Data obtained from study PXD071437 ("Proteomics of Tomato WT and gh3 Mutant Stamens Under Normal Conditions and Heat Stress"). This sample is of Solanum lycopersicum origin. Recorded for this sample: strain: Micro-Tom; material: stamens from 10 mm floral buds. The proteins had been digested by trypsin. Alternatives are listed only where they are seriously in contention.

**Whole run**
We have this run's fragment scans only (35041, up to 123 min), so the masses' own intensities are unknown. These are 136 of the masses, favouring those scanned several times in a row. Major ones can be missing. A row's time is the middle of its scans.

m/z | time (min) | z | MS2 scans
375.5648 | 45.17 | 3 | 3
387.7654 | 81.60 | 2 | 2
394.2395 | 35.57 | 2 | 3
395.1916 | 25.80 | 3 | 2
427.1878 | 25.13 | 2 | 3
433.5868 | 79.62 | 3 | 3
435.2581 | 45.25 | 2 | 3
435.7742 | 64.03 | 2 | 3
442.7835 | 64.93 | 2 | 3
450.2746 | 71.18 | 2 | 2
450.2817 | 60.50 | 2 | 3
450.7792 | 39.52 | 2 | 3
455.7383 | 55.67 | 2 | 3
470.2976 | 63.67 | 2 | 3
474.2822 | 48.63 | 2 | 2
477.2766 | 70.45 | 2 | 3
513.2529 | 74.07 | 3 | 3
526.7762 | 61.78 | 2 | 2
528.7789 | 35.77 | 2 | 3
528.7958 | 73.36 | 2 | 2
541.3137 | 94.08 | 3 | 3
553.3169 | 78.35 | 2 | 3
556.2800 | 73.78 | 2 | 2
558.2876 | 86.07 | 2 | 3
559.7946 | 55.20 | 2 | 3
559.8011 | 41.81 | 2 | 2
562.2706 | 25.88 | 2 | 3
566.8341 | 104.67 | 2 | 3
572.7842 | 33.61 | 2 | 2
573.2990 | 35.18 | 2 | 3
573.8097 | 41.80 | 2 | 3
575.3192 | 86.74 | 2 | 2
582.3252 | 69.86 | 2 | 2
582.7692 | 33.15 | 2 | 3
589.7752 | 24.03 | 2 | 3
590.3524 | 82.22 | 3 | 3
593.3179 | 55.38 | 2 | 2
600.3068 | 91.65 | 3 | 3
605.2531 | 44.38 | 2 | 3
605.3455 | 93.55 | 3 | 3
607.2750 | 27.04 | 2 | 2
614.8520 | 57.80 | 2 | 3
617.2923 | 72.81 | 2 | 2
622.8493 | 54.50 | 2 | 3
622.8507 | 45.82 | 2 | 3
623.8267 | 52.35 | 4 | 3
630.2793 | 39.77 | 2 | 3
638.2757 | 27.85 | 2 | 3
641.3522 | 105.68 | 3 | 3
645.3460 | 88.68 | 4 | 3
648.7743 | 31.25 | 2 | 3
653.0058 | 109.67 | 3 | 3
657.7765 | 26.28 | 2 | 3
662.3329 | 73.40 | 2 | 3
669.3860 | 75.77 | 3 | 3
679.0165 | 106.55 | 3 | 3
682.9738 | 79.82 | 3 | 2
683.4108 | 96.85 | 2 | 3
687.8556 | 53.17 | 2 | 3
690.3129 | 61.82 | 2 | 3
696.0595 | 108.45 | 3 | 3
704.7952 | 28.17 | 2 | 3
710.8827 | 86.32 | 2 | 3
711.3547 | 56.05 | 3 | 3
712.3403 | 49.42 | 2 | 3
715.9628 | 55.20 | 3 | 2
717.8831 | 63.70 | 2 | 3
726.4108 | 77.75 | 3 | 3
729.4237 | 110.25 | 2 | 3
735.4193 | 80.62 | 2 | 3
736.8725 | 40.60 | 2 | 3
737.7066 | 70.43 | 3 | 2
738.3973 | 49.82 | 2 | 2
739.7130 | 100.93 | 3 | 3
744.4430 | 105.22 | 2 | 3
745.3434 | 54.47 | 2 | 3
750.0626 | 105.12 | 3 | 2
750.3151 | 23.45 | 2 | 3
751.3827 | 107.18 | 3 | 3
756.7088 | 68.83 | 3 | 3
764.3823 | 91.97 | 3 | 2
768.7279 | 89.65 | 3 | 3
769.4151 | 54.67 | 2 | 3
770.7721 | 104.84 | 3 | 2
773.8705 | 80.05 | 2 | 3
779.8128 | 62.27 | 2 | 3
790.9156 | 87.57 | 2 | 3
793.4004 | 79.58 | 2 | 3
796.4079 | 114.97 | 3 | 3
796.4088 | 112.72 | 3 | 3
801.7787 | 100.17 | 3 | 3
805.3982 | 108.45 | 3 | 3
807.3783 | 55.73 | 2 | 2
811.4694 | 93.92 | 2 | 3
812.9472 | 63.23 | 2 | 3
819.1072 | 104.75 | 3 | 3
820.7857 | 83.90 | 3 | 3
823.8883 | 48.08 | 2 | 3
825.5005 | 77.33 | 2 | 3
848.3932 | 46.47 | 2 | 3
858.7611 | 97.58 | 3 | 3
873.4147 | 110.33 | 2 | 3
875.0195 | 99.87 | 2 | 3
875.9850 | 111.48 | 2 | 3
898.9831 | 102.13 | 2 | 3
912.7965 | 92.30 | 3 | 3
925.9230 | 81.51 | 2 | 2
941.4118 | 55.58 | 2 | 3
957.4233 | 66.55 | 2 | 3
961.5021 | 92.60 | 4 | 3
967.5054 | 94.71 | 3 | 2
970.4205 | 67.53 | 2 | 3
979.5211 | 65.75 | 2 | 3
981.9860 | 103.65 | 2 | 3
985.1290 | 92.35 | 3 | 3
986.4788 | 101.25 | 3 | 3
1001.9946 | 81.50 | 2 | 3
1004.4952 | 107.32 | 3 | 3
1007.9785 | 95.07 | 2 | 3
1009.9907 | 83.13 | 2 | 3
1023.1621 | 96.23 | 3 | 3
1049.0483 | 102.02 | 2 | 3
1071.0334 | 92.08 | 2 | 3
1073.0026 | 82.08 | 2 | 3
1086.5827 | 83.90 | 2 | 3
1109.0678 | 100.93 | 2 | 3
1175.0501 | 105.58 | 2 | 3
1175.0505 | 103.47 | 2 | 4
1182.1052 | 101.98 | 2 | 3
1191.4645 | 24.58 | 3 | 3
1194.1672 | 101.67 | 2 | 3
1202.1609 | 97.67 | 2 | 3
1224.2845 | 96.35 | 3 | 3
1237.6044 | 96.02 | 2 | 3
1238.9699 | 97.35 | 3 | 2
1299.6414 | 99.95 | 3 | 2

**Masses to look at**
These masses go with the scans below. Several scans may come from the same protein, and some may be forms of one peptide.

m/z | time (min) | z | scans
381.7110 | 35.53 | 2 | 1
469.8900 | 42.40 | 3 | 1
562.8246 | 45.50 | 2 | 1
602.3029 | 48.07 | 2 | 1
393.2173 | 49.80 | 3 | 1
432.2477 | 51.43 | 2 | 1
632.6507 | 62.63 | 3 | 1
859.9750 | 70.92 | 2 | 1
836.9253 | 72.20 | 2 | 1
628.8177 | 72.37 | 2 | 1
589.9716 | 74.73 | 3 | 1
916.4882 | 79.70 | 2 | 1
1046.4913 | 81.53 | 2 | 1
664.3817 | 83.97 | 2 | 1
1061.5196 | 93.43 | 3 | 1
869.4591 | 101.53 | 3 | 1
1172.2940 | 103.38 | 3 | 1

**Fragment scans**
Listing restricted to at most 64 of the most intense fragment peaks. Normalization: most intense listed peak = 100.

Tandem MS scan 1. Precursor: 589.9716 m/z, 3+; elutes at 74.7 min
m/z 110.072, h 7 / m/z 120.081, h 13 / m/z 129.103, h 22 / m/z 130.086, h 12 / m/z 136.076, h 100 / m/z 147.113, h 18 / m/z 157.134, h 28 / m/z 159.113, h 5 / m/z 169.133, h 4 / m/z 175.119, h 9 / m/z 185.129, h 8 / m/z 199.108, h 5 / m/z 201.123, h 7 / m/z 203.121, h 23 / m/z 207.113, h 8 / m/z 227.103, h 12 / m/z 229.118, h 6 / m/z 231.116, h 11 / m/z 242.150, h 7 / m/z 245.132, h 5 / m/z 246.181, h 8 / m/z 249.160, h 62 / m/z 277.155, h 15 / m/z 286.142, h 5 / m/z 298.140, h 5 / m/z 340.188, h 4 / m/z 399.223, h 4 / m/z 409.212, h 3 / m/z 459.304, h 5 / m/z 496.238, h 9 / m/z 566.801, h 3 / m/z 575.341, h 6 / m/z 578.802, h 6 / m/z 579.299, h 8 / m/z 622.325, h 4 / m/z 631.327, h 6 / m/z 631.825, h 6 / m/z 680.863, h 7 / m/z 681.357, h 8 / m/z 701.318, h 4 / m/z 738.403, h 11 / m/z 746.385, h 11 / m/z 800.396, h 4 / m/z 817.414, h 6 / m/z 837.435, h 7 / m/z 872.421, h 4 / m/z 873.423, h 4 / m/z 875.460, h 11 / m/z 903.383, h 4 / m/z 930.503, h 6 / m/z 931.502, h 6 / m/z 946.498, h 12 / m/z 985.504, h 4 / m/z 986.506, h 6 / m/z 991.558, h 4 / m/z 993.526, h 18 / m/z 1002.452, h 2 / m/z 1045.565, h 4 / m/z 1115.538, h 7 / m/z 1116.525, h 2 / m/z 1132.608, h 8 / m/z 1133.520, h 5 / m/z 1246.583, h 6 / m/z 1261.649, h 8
Fragment assignments:
y1 +K 147.113
y2 +V 246.181
y5 +SEI 575.341
y6 +Y 738.403
y7 +H 875.460
y8 +A 946.498
y9 +V 1045.565
y10 +S 1132.608
y10^2+ 566.801
y11 +E 1261.649
y11^2+ 631.327
y12^2+ +V 680.863
y13^2+ +M 746.385
b2 +YL 277.155
y1-18 129.103
y1-17 130.086
y11-18^2+ 622.325
a2 249.160
int(VE-28) 201.123
int(MV-28) 203.121
int(VE) 229.118
int(MV) 231.116
int(LM) 245.132
imm(H) 110.072
imm(Y) 136.076
y11^2+ M+1 631.825
Candidate peptides:
#1 YLMVESVAHYSEIVK 0.99
Source protein: Dihydroflavonol 4-reductase (A0A3Q7E8Y5)
Probably co-isolated: AIGVELVSFDK/2 at m/z 589.33, with b2 185.129, b3 242.150, y3 409.212, y4 496.238, y7 837.435, y9 993.526

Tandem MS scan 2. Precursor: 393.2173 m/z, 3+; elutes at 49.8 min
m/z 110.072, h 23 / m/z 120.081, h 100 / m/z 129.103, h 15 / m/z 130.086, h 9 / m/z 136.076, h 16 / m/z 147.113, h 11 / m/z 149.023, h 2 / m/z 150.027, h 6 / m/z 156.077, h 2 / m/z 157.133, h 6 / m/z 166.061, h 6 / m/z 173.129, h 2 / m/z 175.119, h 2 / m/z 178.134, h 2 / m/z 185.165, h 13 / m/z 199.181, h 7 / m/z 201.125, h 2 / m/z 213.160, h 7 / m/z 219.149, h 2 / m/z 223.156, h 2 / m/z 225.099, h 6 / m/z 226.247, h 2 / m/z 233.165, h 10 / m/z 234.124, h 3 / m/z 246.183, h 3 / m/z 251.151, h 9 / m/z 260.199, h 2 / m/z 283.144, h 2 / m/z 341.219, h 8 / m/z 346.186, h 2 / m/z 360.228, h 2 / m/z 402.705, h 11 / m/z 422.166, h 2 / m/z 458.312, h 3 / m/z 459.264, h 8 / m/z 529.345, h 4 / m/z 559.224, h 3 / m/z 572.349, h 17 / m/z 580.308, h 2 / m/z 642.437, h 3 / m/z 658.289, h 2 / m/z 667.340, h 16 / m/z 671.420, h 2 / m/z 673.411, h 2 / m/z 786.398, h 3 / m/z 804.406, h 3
Fragment assignments:
y1 +K 147.113
y2 +V 246.183
y3 +N 360.228
y5 +GY 580.308
y6 +S 667.340
y7 +H 804.406
y7^2+ 402.705
y1-18 129.103
y1-17 130.086
y7-18 786.398
a2 233.165
int(LH-28) 223.156
int(HS) 225.099
int(LH) 251.151
int(SGYN) 422.166
imm(H) 110.072
imm(F) 120.081
imm(Y) 136.076
Candidate peptides:
#1 FLLHSGYNVK 0.99
Source protein: Dihydroflavonol 4-reductase (A0A3Q7E8Y5)

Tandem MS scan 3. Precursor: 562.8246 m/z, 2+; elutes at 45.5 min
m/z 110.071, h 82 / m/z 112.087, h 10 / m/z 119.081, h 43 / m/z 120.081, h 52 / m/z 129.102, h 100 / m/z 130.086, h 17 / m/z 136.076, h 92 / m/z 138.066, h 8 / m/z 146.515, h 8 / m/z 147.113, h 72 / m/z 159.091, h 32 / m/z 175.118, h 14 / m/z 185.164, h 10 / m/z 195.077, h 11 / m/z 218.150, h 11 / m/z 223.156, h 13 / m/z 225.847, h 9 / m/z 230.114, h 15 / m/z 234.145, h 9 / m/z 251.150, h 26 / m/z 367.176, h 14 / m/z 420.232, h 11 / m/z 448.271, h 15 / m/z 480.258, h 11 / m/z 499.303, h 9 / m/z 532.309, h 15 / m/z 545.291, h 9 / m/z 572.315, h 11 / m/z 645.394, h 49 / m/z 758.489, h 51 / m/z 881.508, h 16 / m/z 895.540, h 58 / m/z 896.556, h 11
Fragment assignments:
y1 +K 147.113
y2 +A 218.150
y6 532.309
y7 +L 645.394
y8 +L 758.489
y9 +H 895.540
y9^2+ 448.271
b2 +TQ 230.114
b3 +H 367.176
b4 +L 480.258
y1-18 129.102
y1-17 130.086
int(HL-28) 223.156
int(HL) 251.150
imm(H) 110.071
Candidate peptides:
#1 TQHLLSLGGAK 0.99
Source protein: Dihydroflavonol 4-reductase (A0A3Q7E8Y5)

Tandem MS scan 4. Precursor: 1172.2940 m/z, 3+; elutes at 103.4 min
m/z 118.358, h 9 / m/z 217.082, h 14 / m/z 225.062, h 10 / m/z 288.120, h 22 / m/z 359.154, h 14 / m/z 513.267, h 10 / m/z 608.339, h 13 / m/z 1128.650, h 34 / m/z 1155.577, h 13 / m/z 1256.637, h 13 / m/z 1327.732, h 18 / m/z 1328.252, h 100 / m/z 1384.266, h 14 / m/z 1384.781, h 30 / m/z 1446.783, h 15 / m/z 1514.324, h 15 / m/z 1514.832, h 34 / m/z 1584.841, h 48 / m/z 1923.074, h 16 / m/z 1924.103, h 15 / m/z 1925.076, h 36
Fragment assignments:
y10 1128.650
y14 1584.841
y17 +PLK 1923.074
y24^2+ 1327.732
y25^2+ +I 1384.266
b2 +SE 217.082
b3 +A 288.120
b4 +A 359.154
Candidate peptides:
#1 SEAAQC[Carbamidomethyl]VIPVSAIYTPLKPFPDTPTLPYAPLR with an M+2 precursor 0.90
Source protein: Protein transport protein SEC23 (LOC101255531, A0A3Q7EI94)

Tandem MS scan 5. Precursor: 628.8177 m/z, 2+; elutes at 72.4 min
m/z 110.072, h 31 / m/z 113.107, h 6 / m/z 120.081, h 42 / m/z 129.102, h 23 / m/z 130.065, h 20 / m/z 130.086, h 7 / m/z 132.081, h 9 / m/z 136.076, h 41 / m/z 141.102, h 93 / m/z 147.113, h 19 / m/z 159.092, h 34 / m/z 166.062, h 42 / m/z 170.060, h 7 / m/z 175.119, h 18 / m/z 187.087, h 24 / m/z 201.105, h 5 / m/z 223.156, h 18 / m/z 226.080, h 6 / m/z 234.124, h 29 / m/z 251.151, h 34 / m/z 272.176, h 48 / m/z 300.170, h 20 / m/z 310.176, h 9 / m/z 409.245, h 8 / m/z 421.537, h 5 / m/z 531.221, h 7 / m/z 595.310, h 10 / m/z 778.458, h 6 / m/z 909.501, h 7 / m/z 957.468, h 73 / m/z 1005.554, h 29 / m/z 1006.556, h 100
Fragment assignments:
y1 +K 147.113
y2 +Y 310.176
y3 +V 409.245
y5 +GE 595.310
y9 957.468
b2 +LW 300.170
y1-18 129.102
y1-17 130.086
a2 272.176
imm(F) 120.081
imm(Y) 136.076
imm(W) 159.092
Candidate peptides:
#1 LWGGTFGEVYK 0.99
Source protein: phospholipid:diacylglycerol acyltransferase (A0A3Q7GUR5)

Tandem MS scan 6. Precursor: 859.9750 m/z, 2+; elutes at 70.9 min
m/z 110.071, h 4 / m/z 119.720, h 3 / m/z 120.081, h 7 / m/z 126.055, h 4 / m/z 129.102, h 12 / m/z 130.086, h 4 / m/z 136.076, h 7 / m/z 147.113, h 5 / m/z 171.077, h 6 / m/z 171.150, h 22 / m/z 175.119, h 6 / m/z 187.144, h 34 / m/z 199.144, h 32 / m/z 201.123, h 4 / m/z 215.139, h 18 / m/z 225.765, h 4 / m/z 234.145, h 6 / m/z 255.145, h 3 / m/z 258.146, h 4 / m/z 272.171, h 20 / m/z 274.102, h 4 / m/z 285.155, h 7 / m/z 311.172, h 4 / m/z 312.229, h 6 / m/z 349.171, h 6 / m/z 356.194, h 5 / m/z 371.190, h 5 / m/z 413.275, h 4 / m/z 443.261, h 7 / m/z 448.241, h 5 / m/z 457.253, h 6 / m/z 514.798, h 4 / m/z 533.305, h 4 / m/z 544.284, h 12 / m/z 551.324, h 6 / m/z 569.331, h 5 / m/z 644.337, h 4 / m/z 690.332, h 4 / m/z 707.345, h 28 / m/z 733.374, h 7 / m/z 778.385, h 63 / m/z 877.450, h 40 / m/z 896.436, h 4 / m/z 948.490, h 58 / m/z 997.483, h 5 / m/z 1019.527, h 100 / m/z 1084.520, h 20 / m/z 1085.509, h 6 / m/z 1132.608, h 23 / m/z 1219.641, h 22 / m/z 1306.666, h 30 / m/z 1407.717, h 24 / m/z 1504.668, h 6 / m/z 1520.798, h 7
Fragment assignments:
y1 +R 175.119
y2 +P 272.171
y4 +GQ 457.253
y5 +S 544.284
y6 +Y 707.345
y7 +A 778.385
y8 +V 877.450
y9 +A 948.490
y10 +A 1019.527
y11 +I 1132.608
y12 +S 1219.641
y13 +S 1306.666
y14 +T 1407.717
y15 +L 1520.798
b2 +VV 199.144
b3 +L 312.229
b4 +T 413.275
y2-17 255.145
b6-18 569.331
a2 171.150
int(SI) 201.123
imm(Y) 136.076
Candidate peptides:
#1 VVLTSSIAAVAYSGQPR 0.99
Source protein: Dihydroflavonol 4-reductase (A0A3Q7E8Y5)
Probably co-isolated: TLSDAFSTYGEVVDSK/2 at m/z 859.91, with y1 147.113, b2 215.139, y2 234.145, y3 349.171, y4 448.241, y7 733.374, y8 896.436, y9 997.483, y10 1084.520, y14 1504.668

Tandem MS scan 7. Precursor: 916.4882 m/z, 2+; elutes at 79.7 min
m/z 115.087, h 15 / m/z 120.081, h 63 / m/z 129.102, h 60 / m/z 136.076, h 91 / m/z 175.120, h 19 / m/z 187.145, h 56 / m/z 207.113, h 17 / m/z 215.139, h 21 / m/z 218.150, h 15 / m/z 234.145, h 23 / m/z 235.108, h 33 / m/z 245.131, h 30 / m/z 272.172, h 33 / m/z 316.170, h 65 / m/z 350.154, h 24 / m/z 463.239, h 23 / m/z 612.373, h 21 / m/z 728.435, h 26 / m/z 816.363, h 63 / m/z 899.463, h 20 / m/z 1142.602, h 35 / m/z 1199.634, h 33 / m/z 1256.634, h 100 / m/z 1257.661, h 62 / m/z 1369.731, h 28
Fragment assignments:
y2 +SK 234.145
y8 728.435
y12 1142.602
y13 +G 1199.634
y14 +G 1256.634
y15 +L 1369.731
b2 +IM 245.131
b3 +A 316.170
b4 +F 463.239
y1-18 129.102
int(MAF) 350.154
imm(F) 120.081
Candidate peptides:
#1 IMAFLGGPSTEGPGAIVSK 0.90
Source protein: Protein transport protein SEC23 (LOC101255531, A0A3Q7EI94)

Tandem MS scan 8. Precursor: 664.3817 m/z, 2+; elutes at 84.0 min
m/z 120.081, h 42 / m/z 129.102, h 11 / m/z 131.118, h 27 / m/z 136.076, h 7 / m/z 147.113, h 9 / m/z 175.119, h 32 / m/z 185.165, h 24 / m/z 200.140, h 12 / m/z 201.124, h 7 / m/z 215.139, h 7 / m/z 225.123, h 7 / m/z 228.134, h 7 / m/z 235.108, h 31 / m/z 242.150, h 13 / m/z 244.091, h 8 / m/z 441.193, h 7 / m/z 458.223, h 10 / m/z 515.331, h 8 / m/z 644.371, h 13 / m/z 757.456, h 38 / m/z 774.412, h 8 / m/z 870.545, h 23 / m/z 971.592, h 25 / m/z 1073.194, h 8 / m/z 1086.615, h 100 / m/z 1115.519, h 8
Fragment assignments:
y1 +R 175.119
y4 +LVQ 515.331
y5 +E 644.371
y6 +L 757.456
y7 +L 870.545
y8 +T 971.592
y9 +D 1086.615
b2 +LQ 242.150
b4 +DT 458.223
b2-17 225.123
int(VQ-28) 200.140
int(TL) 215.139
int(VQ) 228.134
int(QD) 244.091
Candidate peptides:
#1 LQDTLLELVQR 0.99
Source protein: Cullin family profile domain-containing protein (LOC101254652, A0A3Q7F8S9)

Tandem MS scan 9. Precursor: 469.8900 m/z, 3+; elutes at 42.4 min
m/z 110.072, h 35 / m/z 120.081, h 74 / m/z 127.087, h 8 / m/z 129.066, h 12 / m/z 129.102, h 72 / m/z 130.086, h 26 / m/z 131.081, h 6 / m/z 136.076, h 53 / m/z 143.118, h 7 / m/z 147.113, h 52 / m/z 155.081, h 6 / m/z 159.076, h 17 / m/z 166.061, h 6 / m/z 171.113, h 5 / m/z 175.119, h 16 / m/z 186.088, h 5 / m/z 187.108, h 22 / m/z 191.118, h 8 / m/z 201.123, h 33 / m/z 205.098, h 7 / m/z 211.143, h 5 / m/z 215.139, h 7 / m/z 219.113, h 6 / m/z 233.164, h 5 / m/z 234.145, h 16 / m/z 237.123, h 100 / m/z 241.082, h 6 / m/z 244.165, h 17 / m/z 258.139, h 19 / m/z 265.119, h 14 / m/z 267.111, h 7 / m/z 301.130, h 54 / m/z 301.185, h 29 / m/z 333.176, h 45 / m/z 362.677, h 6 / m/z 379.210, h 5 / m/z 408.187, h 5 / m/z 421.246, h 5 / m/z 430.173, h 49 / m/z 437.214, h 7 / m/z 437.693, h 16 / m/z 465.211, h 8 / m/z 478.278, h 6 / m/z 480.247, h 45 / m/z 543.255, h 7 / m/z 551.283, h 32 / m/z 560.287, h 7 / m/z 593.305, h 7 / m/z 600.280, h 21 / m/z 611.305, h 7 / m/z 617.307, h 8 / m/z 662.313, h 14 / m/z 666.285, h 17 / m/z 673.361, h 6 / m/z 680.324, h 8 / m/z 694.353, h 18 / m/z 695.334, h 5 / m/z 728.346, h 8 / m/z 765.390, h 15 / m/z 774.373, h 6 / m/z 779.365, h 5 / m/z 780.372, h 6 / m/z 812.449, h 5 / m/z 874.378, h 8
Fragment assignments:
y1 +K 147.113
y3 +GE 333.176
y4 +F 480.247
y5 +A 551.283
y6 +E 680.324
b2 +YH 301.130
b3 +E 430.173
b4 +L 543.255
b5 +G 600.280
b6 +Q 728.346
y1-18 129.102
y1-17 130.086
y6-18 662.313
int(LG-28) 143.118
int(LG) 171.113
int(GQ) 186.088
int(AF-28) 191.118
int(FG) 205.098
int(AF) 219.113
int(HE) 267.111
int(HELG) 437.214
imm(H) 110.072
imm(F) 120.081
imm(Y) 136.076
Candidate peptides:
#1 YHELGQEAFGEK 0.99
Source protein: Amino acid transporter transmembrane domain-containing protein (LOC101257651, A0A3Q7FX85)

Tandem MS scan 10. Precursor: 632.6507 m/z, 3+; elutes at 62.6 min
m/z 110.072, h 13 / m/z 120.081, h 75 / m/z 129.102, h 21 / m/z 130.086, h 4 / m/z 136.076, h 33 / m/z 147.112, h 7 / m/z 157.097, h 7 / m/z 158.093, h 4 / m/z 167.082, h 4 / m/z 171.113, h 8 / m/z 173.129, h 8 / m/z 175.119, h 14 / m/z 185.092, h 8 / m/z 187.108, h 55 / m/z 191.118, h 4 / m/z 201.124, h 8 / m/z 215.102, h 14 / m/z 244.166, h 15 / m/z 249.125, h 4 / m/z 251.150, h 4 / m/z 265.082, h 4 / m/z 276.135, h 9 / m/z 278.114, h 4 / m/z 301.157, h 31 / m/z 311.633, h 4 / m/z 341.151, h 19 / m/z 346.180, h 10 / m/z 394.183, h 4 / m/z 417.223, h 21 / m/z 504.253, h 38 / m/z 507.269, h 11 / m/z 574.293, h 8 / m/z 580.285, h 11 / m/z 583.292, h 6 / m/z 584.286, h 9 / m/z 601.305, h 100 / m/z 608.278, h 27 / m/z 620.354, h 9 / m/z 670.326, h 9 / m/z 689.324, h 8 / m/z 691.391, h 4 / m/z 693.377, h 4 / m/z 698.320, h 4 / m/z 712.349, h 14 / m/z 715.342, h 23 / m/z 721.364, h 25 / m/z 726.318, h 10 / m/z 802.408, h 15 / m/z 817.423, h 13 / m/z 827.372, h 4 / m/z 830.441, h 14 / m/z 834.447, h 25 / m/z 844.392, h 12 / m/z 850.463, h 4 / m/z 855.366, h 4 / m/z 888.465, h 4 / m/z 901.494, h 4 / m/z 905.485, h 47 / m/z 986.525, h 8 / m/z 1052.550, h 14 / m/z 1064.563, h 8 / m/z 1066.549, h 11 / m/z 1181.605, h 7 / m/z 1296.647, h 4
Fragment assignments:
y1 +R 175.119
y3 +NG 346.180
y4 +A 417.223
y5 +S 504.253
y6 +P 601.305
y6^2+ 301.157
y7 +N 715.342
y8 +E 844.392
b2 +DV 215.102
b6 608.278
b7 +I 721.364
b8 +L 834.447
b9 +A 905.485
b10 +F 1052.550
b11 +E 1181.605
y1-17 158.093
y6-18 583.292
y7-17 698.320
y8-17 827.372
b8-17 817.423
b9-17 888.465
a2 187.108
a6 580.285
int(PS-28) 157.097
int(PS-18) 167.082
int(VA) 171.113
int(PS) 185.092
int(HI) 251.150
int(ANAH) 394.183
imm(H) 110.072
imm(F) 120.081
Candidate peptides:
#1 DVANAHILAFENPSANGR 0.99
Source protein: Dihydroflavonol 4-reductase (A0A3Q7E8Y5)

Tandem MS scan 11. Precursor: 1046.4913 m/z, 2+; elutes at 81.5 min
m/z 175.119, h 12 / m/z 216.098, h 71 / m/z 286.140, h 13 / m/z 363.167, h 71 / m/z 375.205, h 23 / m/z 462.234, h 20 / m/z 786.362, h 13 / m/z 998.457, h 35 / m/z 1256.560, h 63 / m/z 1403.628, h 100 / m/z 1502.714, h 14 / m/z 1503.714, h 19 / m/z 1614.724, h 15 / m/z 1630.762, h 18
Fragment assignments:
y1 +R 175.119
y8 998.457
y11 +GNS 1256.560
y12 +F 1403.628
y14 +QV 1630.762
b2 +SQ 216.098
b3 +F 363.167
b4 +V 462.234
int(QFV) 375.205
Candidate peptides:
#1 SQFVQVFGNSPDETAYFR 0.90
Source protein: Protein transport protein SEC23 (LOC101255531, A0A3Q7EI94)

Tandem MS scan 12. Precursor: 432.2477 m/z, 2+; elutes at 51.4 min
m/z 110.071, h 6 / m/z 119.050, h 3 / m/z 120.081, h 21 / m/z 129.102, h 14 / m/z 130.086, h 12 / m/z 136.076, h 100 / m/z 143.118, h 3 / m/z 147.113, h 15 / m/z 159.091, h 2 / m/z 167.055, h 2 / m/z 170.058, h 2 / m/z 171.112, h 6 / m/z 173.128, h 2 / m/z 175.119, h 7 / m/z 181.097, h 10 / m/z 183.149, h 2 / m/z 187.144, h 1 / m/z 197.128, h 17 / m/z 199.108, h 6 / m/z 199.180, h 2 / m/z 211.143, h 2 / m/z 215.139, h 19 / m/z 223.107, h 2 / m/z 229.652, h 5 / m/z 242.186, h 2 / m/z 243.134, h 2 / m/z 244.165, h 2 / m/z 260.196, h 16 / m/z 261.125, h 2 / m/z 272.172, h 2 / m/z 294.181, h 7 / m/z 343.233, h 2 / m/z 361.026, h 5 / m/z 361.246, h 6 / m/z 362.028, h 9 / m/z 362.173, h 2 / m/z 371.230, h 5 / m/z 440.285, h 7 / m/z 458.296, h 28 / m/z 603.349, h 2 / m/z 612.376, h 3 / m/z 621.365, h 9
Fragment assignments:
y1 +K 147.113
y2 +L 260.196
y3 +T 361.246
y4 +P 458.296
y4^2+ 229.652
y5 +Y 621.365
b2 +EL 243.134
y1-18 129.102
y1-17 130.086
y2-18 242.186
y3-18 343.233
y4-18 440.285
y5-18 603.349
a2 215.139
int(PT-28) 171.112
int(PT-18) 181.097
int(PT) 199.108
int(YP) 261.125
int(YPT) 362.173
imm(Y) 136.076
Candidate peptides:
#1 ELYPTLK 0.99
Source protein: Dihydroflavonol 4-reductase (A0A3Q7E8Y5)

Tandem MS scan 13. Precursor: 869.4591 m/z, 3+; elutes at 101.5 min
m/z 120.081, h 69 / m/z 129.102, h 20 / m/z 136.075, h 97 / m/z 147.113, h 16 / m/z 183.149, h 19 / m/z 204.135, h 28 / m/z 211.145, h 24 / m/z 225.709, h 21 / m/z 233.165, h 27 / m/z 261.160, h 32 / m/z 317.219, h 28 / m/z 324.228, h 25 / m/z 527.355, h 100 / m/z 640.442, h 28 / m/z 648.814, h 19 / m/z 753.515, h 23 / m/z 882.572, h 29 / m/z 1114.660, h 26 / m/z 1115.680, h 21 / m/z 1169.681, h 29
Fragment assignments:
y1 +K 147.113
y2 +G 204.135
y3 +I 317.219
y5 +PI 527.355
y6 +L 640.442
y8 +EL 882.572
y11 +SEA 1169.681
b2 +LF 261.160
y1-18 129.102
a2 233.165
int(LP-28) 183.149
int(LP) 211.145
int(LLP) 324.228
imm(F) 120.081
imm(Y) 136.075
Candidate peptides:
#1 LFAELDKDGDGYLSEAELLPIIGK 0.90
Source protein: EF-hand domain-containing protein (LOC101260524, A0A3Q7EQA3)

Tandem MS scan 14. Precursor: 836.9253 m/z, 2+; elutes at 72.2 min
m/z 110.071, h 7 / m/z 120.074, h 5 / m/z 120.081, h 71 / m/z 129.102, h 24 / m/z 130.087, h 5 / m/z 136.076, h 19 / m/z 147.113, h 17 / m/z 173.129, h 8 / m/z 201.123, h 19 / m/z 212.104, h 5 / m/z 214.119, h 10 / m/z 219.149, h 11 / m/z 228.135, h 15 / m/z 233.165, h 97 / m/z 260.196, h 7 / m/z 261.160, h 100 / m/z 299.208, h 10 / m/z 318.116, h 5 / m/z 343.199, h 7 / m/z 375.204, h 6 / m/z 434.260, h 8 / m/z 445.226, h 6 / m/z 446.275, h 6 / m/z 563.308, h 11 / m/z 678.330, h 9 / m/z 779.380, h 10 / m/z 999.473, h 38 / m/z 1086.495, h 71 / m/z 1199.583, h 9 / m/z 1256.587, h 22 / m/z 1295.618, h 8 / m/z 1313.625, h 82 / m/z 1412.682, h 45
Fragment assignments:
y1 +K 147.113
y2 +L 260.196
y4 +SS 434.260
y5 +E 563.308
y6 +D 678.330
y7 +T 779.380
y9 +YG 999.473
y10 +S 1086.495
y11 +L 1199.583
y12 +G 1256.587
y13 +G 1313.625
y14 +V 1412.682
b2 +LF 261.160
y1-18 129.102
y1-17 130.087
y13-18 1295.618
a2 233.165
int(LS-28) 173.129
int(LS) 201.123
int(VGG) 214.119
int(GGL) 228.135
imm(F) 120.081
imm(Y) 136.076
Candidate peptides:
#1 LFVGGLSYGTDESSLK 0.99
Source protein: RRM domain-containing protein (A0A3Q7FBF1)

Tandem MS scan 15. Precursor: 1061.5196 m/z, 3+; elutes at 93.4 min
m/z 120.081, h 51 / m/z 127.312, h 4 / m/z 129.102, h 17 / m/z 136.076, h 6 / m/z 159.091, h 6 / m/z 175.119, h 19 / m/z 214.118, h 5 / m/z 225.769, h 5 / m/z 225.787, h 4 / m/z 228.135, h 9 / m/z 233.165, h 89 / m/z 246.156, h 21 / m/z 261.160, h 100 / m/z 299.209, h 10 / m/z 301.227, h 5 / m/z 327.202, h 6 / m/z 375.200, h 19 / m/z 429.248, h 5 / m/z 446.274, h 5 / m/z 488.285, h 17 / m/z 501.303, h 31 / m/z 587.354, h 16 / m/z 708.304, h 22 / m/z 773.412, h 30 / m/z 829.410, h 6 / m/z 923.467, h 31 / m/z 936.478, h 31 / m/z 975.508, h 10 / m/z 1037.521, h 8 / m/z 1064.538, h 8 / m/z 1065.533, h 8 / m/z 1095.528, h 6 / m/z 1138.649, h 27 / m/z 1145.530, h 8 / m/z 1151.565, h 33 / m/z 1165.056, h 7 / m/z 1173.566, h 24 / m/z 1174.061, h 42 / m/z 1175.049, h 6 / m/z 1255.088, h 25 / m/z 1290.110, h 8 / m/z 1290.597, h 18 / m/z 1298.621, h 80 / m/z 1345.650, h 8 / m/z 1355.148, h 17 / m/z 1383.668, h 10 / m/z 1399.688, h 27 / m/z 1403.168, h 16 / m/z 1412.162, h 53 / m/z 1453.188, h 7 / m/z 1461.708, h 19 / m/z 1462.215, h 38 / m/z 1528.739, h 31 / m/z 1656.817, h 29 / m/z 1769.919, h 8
Against scan 14, this peptide measures about 1509.70 Da heavier. Shared peaks include that scan's b2. Shifted by that mass: scan 14's y1 to 1656.817 (y14 here), y2 to 1769.919 (y15 here).
Fragment assignments:
y1 +R 175.119
y2 +A 246.156
y3 +E 375.200
y4 +I 488.285
y7 +GEV 773.412
y8 +Y 936.478
y9 +Q 1064.538
y10 +S 1151.565
y11 +F 1298.621
y12 +T 1399.688
y13 +E 1528.739
y14 +K 1656.817
y15 +L 1769.919
y21^2+ 1173.566
y22^2+ +Y 1255.088
y24^2+ +LS 1355.148
y25^2+ +G 1383.668
y26^2+ +G 1412.162
y27^2+ +V 1461.708
b2 +LF 261.160
b6 587.354
y21-17^2+ 1165.056
y26-18^2+ 1403.168
y27-17^2+ 1453.188
b24-17^2+ 1290.110
a2 233.165
int(VGG) 214.118
int(GGL) 228.135
int(VGGL) 327.202
imm(F) 120.081
imm(Y) 136.076
y9 M+1 1065.533
y21^2+ M+1 1174.061
y27^2+ M+1 1462.215
Candidate peptides:
#1 LFVGGLSYGTDESSLKETFSQYGEVIEAR 0.99
Source protein: RRM domain-containing protein (A0A3Q7FBF1)

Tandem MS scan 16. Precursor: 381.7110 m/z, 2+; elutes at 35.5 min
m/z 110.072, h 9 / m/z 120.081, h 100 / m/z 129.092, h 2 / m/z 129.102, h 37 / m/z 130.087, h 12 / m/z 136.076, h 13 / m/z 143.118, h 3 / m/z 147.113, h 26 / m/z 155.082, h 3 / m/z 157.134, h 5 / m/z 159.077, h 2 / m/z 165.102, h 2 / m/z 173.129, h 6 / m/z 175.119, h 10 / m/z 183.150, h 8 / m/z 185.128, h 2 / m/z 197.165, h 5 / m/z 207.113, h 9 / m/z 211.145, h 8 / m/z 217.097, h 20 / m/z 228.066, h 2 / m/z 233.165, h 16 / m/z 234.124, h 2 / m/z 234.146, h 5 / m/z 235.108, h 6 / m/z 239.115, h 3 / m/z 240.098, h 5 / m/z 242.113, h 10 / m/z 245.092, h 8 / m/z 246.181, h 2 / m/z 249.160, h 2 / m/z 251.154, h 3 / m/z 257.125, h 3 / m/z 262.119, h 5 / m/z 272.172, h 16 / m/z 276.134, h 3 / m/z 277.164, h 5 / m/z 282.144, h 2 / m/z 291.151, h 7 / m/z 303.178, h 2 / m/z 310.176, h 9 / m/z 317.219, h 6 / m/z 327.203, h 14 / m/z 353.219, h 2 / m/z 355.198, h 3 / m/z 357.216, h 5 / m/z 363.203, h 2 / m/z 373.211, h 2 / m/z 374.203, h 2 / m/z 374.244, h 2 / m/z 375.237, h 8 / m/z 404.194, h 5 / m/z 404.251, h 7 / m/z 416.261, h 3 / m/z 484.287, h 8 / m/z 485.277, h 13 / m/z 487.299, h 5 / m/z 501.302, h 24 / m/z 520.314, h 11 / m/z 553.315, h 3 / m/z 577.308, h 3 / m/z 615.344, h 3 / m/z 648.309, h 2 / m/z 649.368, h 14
Fragment assignments:
y1 +K 147.113
y3 +GI 317.219
y4 +S 404.251
y5 +P 501.302
y5^2+ 251.154
y6 +N 615.344
b2 +FN 262.119
y1-18 129.102
y1-17 130.087
b2-17 245.092
a2 234.124
int(PSG) 242.113
int(PSGI) 355.198
imm(F) 120.081
Candidate peptides:
#1 FNPSGIK 0.99
Source protein: phospholipid:diacylglycerol acyltransferase (A0A3Q7GUR5)

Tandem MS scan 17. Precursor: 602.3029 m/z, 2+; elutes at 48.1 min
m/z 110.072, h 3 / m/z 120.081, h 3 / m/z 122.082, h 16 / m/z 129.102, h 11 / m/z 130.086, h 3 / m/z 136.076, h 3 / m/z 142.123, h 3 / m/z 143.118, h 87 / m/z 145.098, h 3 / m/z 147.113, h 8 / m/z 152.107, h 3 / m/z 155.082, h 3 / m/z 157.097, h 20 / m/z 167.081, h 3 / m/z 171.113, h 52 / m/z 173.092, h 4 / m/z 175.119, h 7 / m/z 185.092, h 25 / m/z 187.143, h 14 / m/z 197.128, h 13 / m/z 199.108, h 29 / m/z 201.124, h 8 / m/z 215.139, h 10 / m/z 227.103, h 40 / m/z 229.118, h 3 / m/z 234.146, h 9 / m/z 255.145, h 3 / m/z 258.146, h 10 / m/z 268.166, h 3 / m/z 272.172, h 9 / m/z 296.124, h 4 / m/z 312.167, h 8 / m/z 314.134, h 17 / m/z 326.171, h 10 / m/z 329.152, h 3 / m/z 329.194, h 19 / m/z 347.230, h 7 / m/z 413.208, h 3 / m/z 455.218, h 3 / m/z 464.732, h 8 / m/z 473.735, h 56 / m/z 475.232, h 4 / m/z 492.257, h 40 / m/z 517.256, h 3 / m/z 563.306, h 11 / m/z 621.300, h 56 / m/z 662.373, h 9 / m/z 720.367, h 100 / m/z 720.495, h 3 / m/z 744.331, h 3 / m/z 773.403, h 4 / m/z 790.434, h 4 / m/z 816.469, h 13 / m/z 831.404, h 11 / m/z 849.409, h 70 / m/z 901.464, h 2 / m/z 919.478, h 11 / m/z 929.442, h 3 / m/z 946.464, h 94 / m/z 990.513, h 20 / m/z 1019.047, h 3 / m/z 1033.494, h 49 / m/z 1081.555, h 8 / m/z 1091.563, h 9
Fragment assignments:
y1 +R 175.119
y2 +P 272.172
y3 +G 329.194
y4 +Y 492.257
y5 +E 621.300
y6 +V 720.367
y7 +E 849.409
y8 +P 946.464
y8^2+ 473.735
y9 +S 1033.494
y9^2+ 517.256
b2 +GI 171.113
b3 +S 258.146
y2-17 255.145
y3-17 312.167
y4-17 475.232
y7-18 831.404
y8-17 929.442
y8-18^2+ 464.732
a2 143.118
int(GP) 155.082
int(SP-28) 157.097
int(SP-18) 167.081
int(SP) 185.092
int(PE-28) 199.108
int(IS) 201.124
int(PE) 227.103
int(EV) 229.118
int(SPE-18) 296.124
int(SPE) 314.134
int(PEV) 326.171
imm(Y) 136.076
Candidate peptides:
#1 GISPEVEYGPR 0.99
Source protein: Amino acid transporter transmembrane domain-containing protein (LOC101257651, A0A3Q7FX85)

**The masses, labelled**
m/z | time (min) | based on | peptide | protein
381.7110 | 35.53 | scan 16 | FNPSGIK | phospholipid:diacylglycerol acyltransferase (A0A3Q7GUR5)
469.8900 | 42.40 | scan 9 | YHELGQEAFGEK | Amino acid transporter transmembrane domain-containing protein (A0A3Q7FX85)
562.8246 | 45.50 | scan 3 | TQHLLSLGGAK | Dihydroflavonol 4-reductase (A0A3Q7E8Y5)
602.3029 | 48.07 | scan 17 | GISPEVEYGPR | Amino acid transporter transmembrane domain-containing protein (A0A3Q7FX85)
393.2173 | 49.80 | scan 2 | FLLHSGYNVK | Dihydroflavonol 4-reductase (A0A3Q7E8Y5)
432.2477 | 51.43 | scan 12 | ELYPTLK | Dihydroflavonol 4-reductase (A0A3Q7E8Y5)
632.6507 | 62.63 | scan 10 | DVANAHILAFENPSANGR | Dihydroflavonol 4-reductase (A0A3Q7E8Y5)
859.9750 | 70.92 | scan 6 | VVLTSSIAAVAYSGQPR | Dihydroflavonol 4-reductase (A0A3Q7E8Y5)
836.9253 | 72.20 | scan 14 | LFVGGLSYGTDESSLK | RRM domain-containing protein (A0A3Q7FBF1)
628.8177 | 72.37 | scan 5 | LWGGTFGEVYK | phospholipid:diacylglycerol acyltransferase (A0A3Q7GUR5)
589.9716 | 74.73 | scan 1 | YLMVESVAHYSEIVK | Dihydroflavonol 4-reductase (A0A3Q7E8Y5)
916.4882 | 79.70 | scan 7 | IMAFLGGPSTEGPGAIVSK | Protein transport protein SEC23 (A0A3Q7EI94)
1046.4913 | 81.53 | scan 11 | SQFVQVFGNSPDETAYFR | Protein transport protein SEC23 (A0A3Q7EI94)
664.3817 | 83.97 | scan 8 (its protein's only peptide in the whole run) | LQDTLLELVQR | Cullin family profile domain-containing protein (A0A3Q7F8S9) (rests on one peptide)
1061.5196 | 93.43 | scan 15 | LFVGGLSYGTDESSLKETFSQYGEVIEAR | RRM domain-containing protein (A0A3Q7FBF1)
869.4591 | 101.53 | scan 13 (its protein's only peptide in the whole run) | LFAELDKDGDGYLSEAELLPIIGK | EF-hand domain-containing protein (A0A3Q7EQA3) (rests on one peptide)
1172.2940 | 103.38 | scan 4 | SEAAQC[Carbamidomethyl]VIPVSAIYTPLKPFPDTPTLPYAPLR with an M+2 precursor | Protein transport protein SEC23 (A0A3Q7EI94)

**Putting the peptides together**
- Scans 1, 2, 3, 6, 10 and 12: 6 peptides of Dihydroflavonol 4-reductase (A0A3Q7E8Y5). These scans cover residues 265-279, 283-289, 602-611, 623-633, 701-717 and 809-826 of its 898 residues.
- Scans 4, 7 and 11: 3 peptides of Protein transport protein SEC23 (LOC101255531, A0A3Q7EI94). These scans cover residues 25-56, 287-305 and 590-607 of its 764 residues.
- Scans 5 and 16: 2 peptides of phospholipid:diacylglycerol acyltransferase (A0A3Q7GUR5). These scans cover residues 142-152 and 621-627 of its 696 residues.
- Scans 9 and 17: 2 peptides of Amino acid transporter transmembrane domain-containing protein (LOC101257651, A0A3Q7FX85). These scans cover residues 95-106 and 200-210 of its 439 residues.
- Scans 14 and 15: 2 peptides of RRM domain-containing protein (A0A3Q7FBF1). These scans cover residues 82-110 of its 373 residues.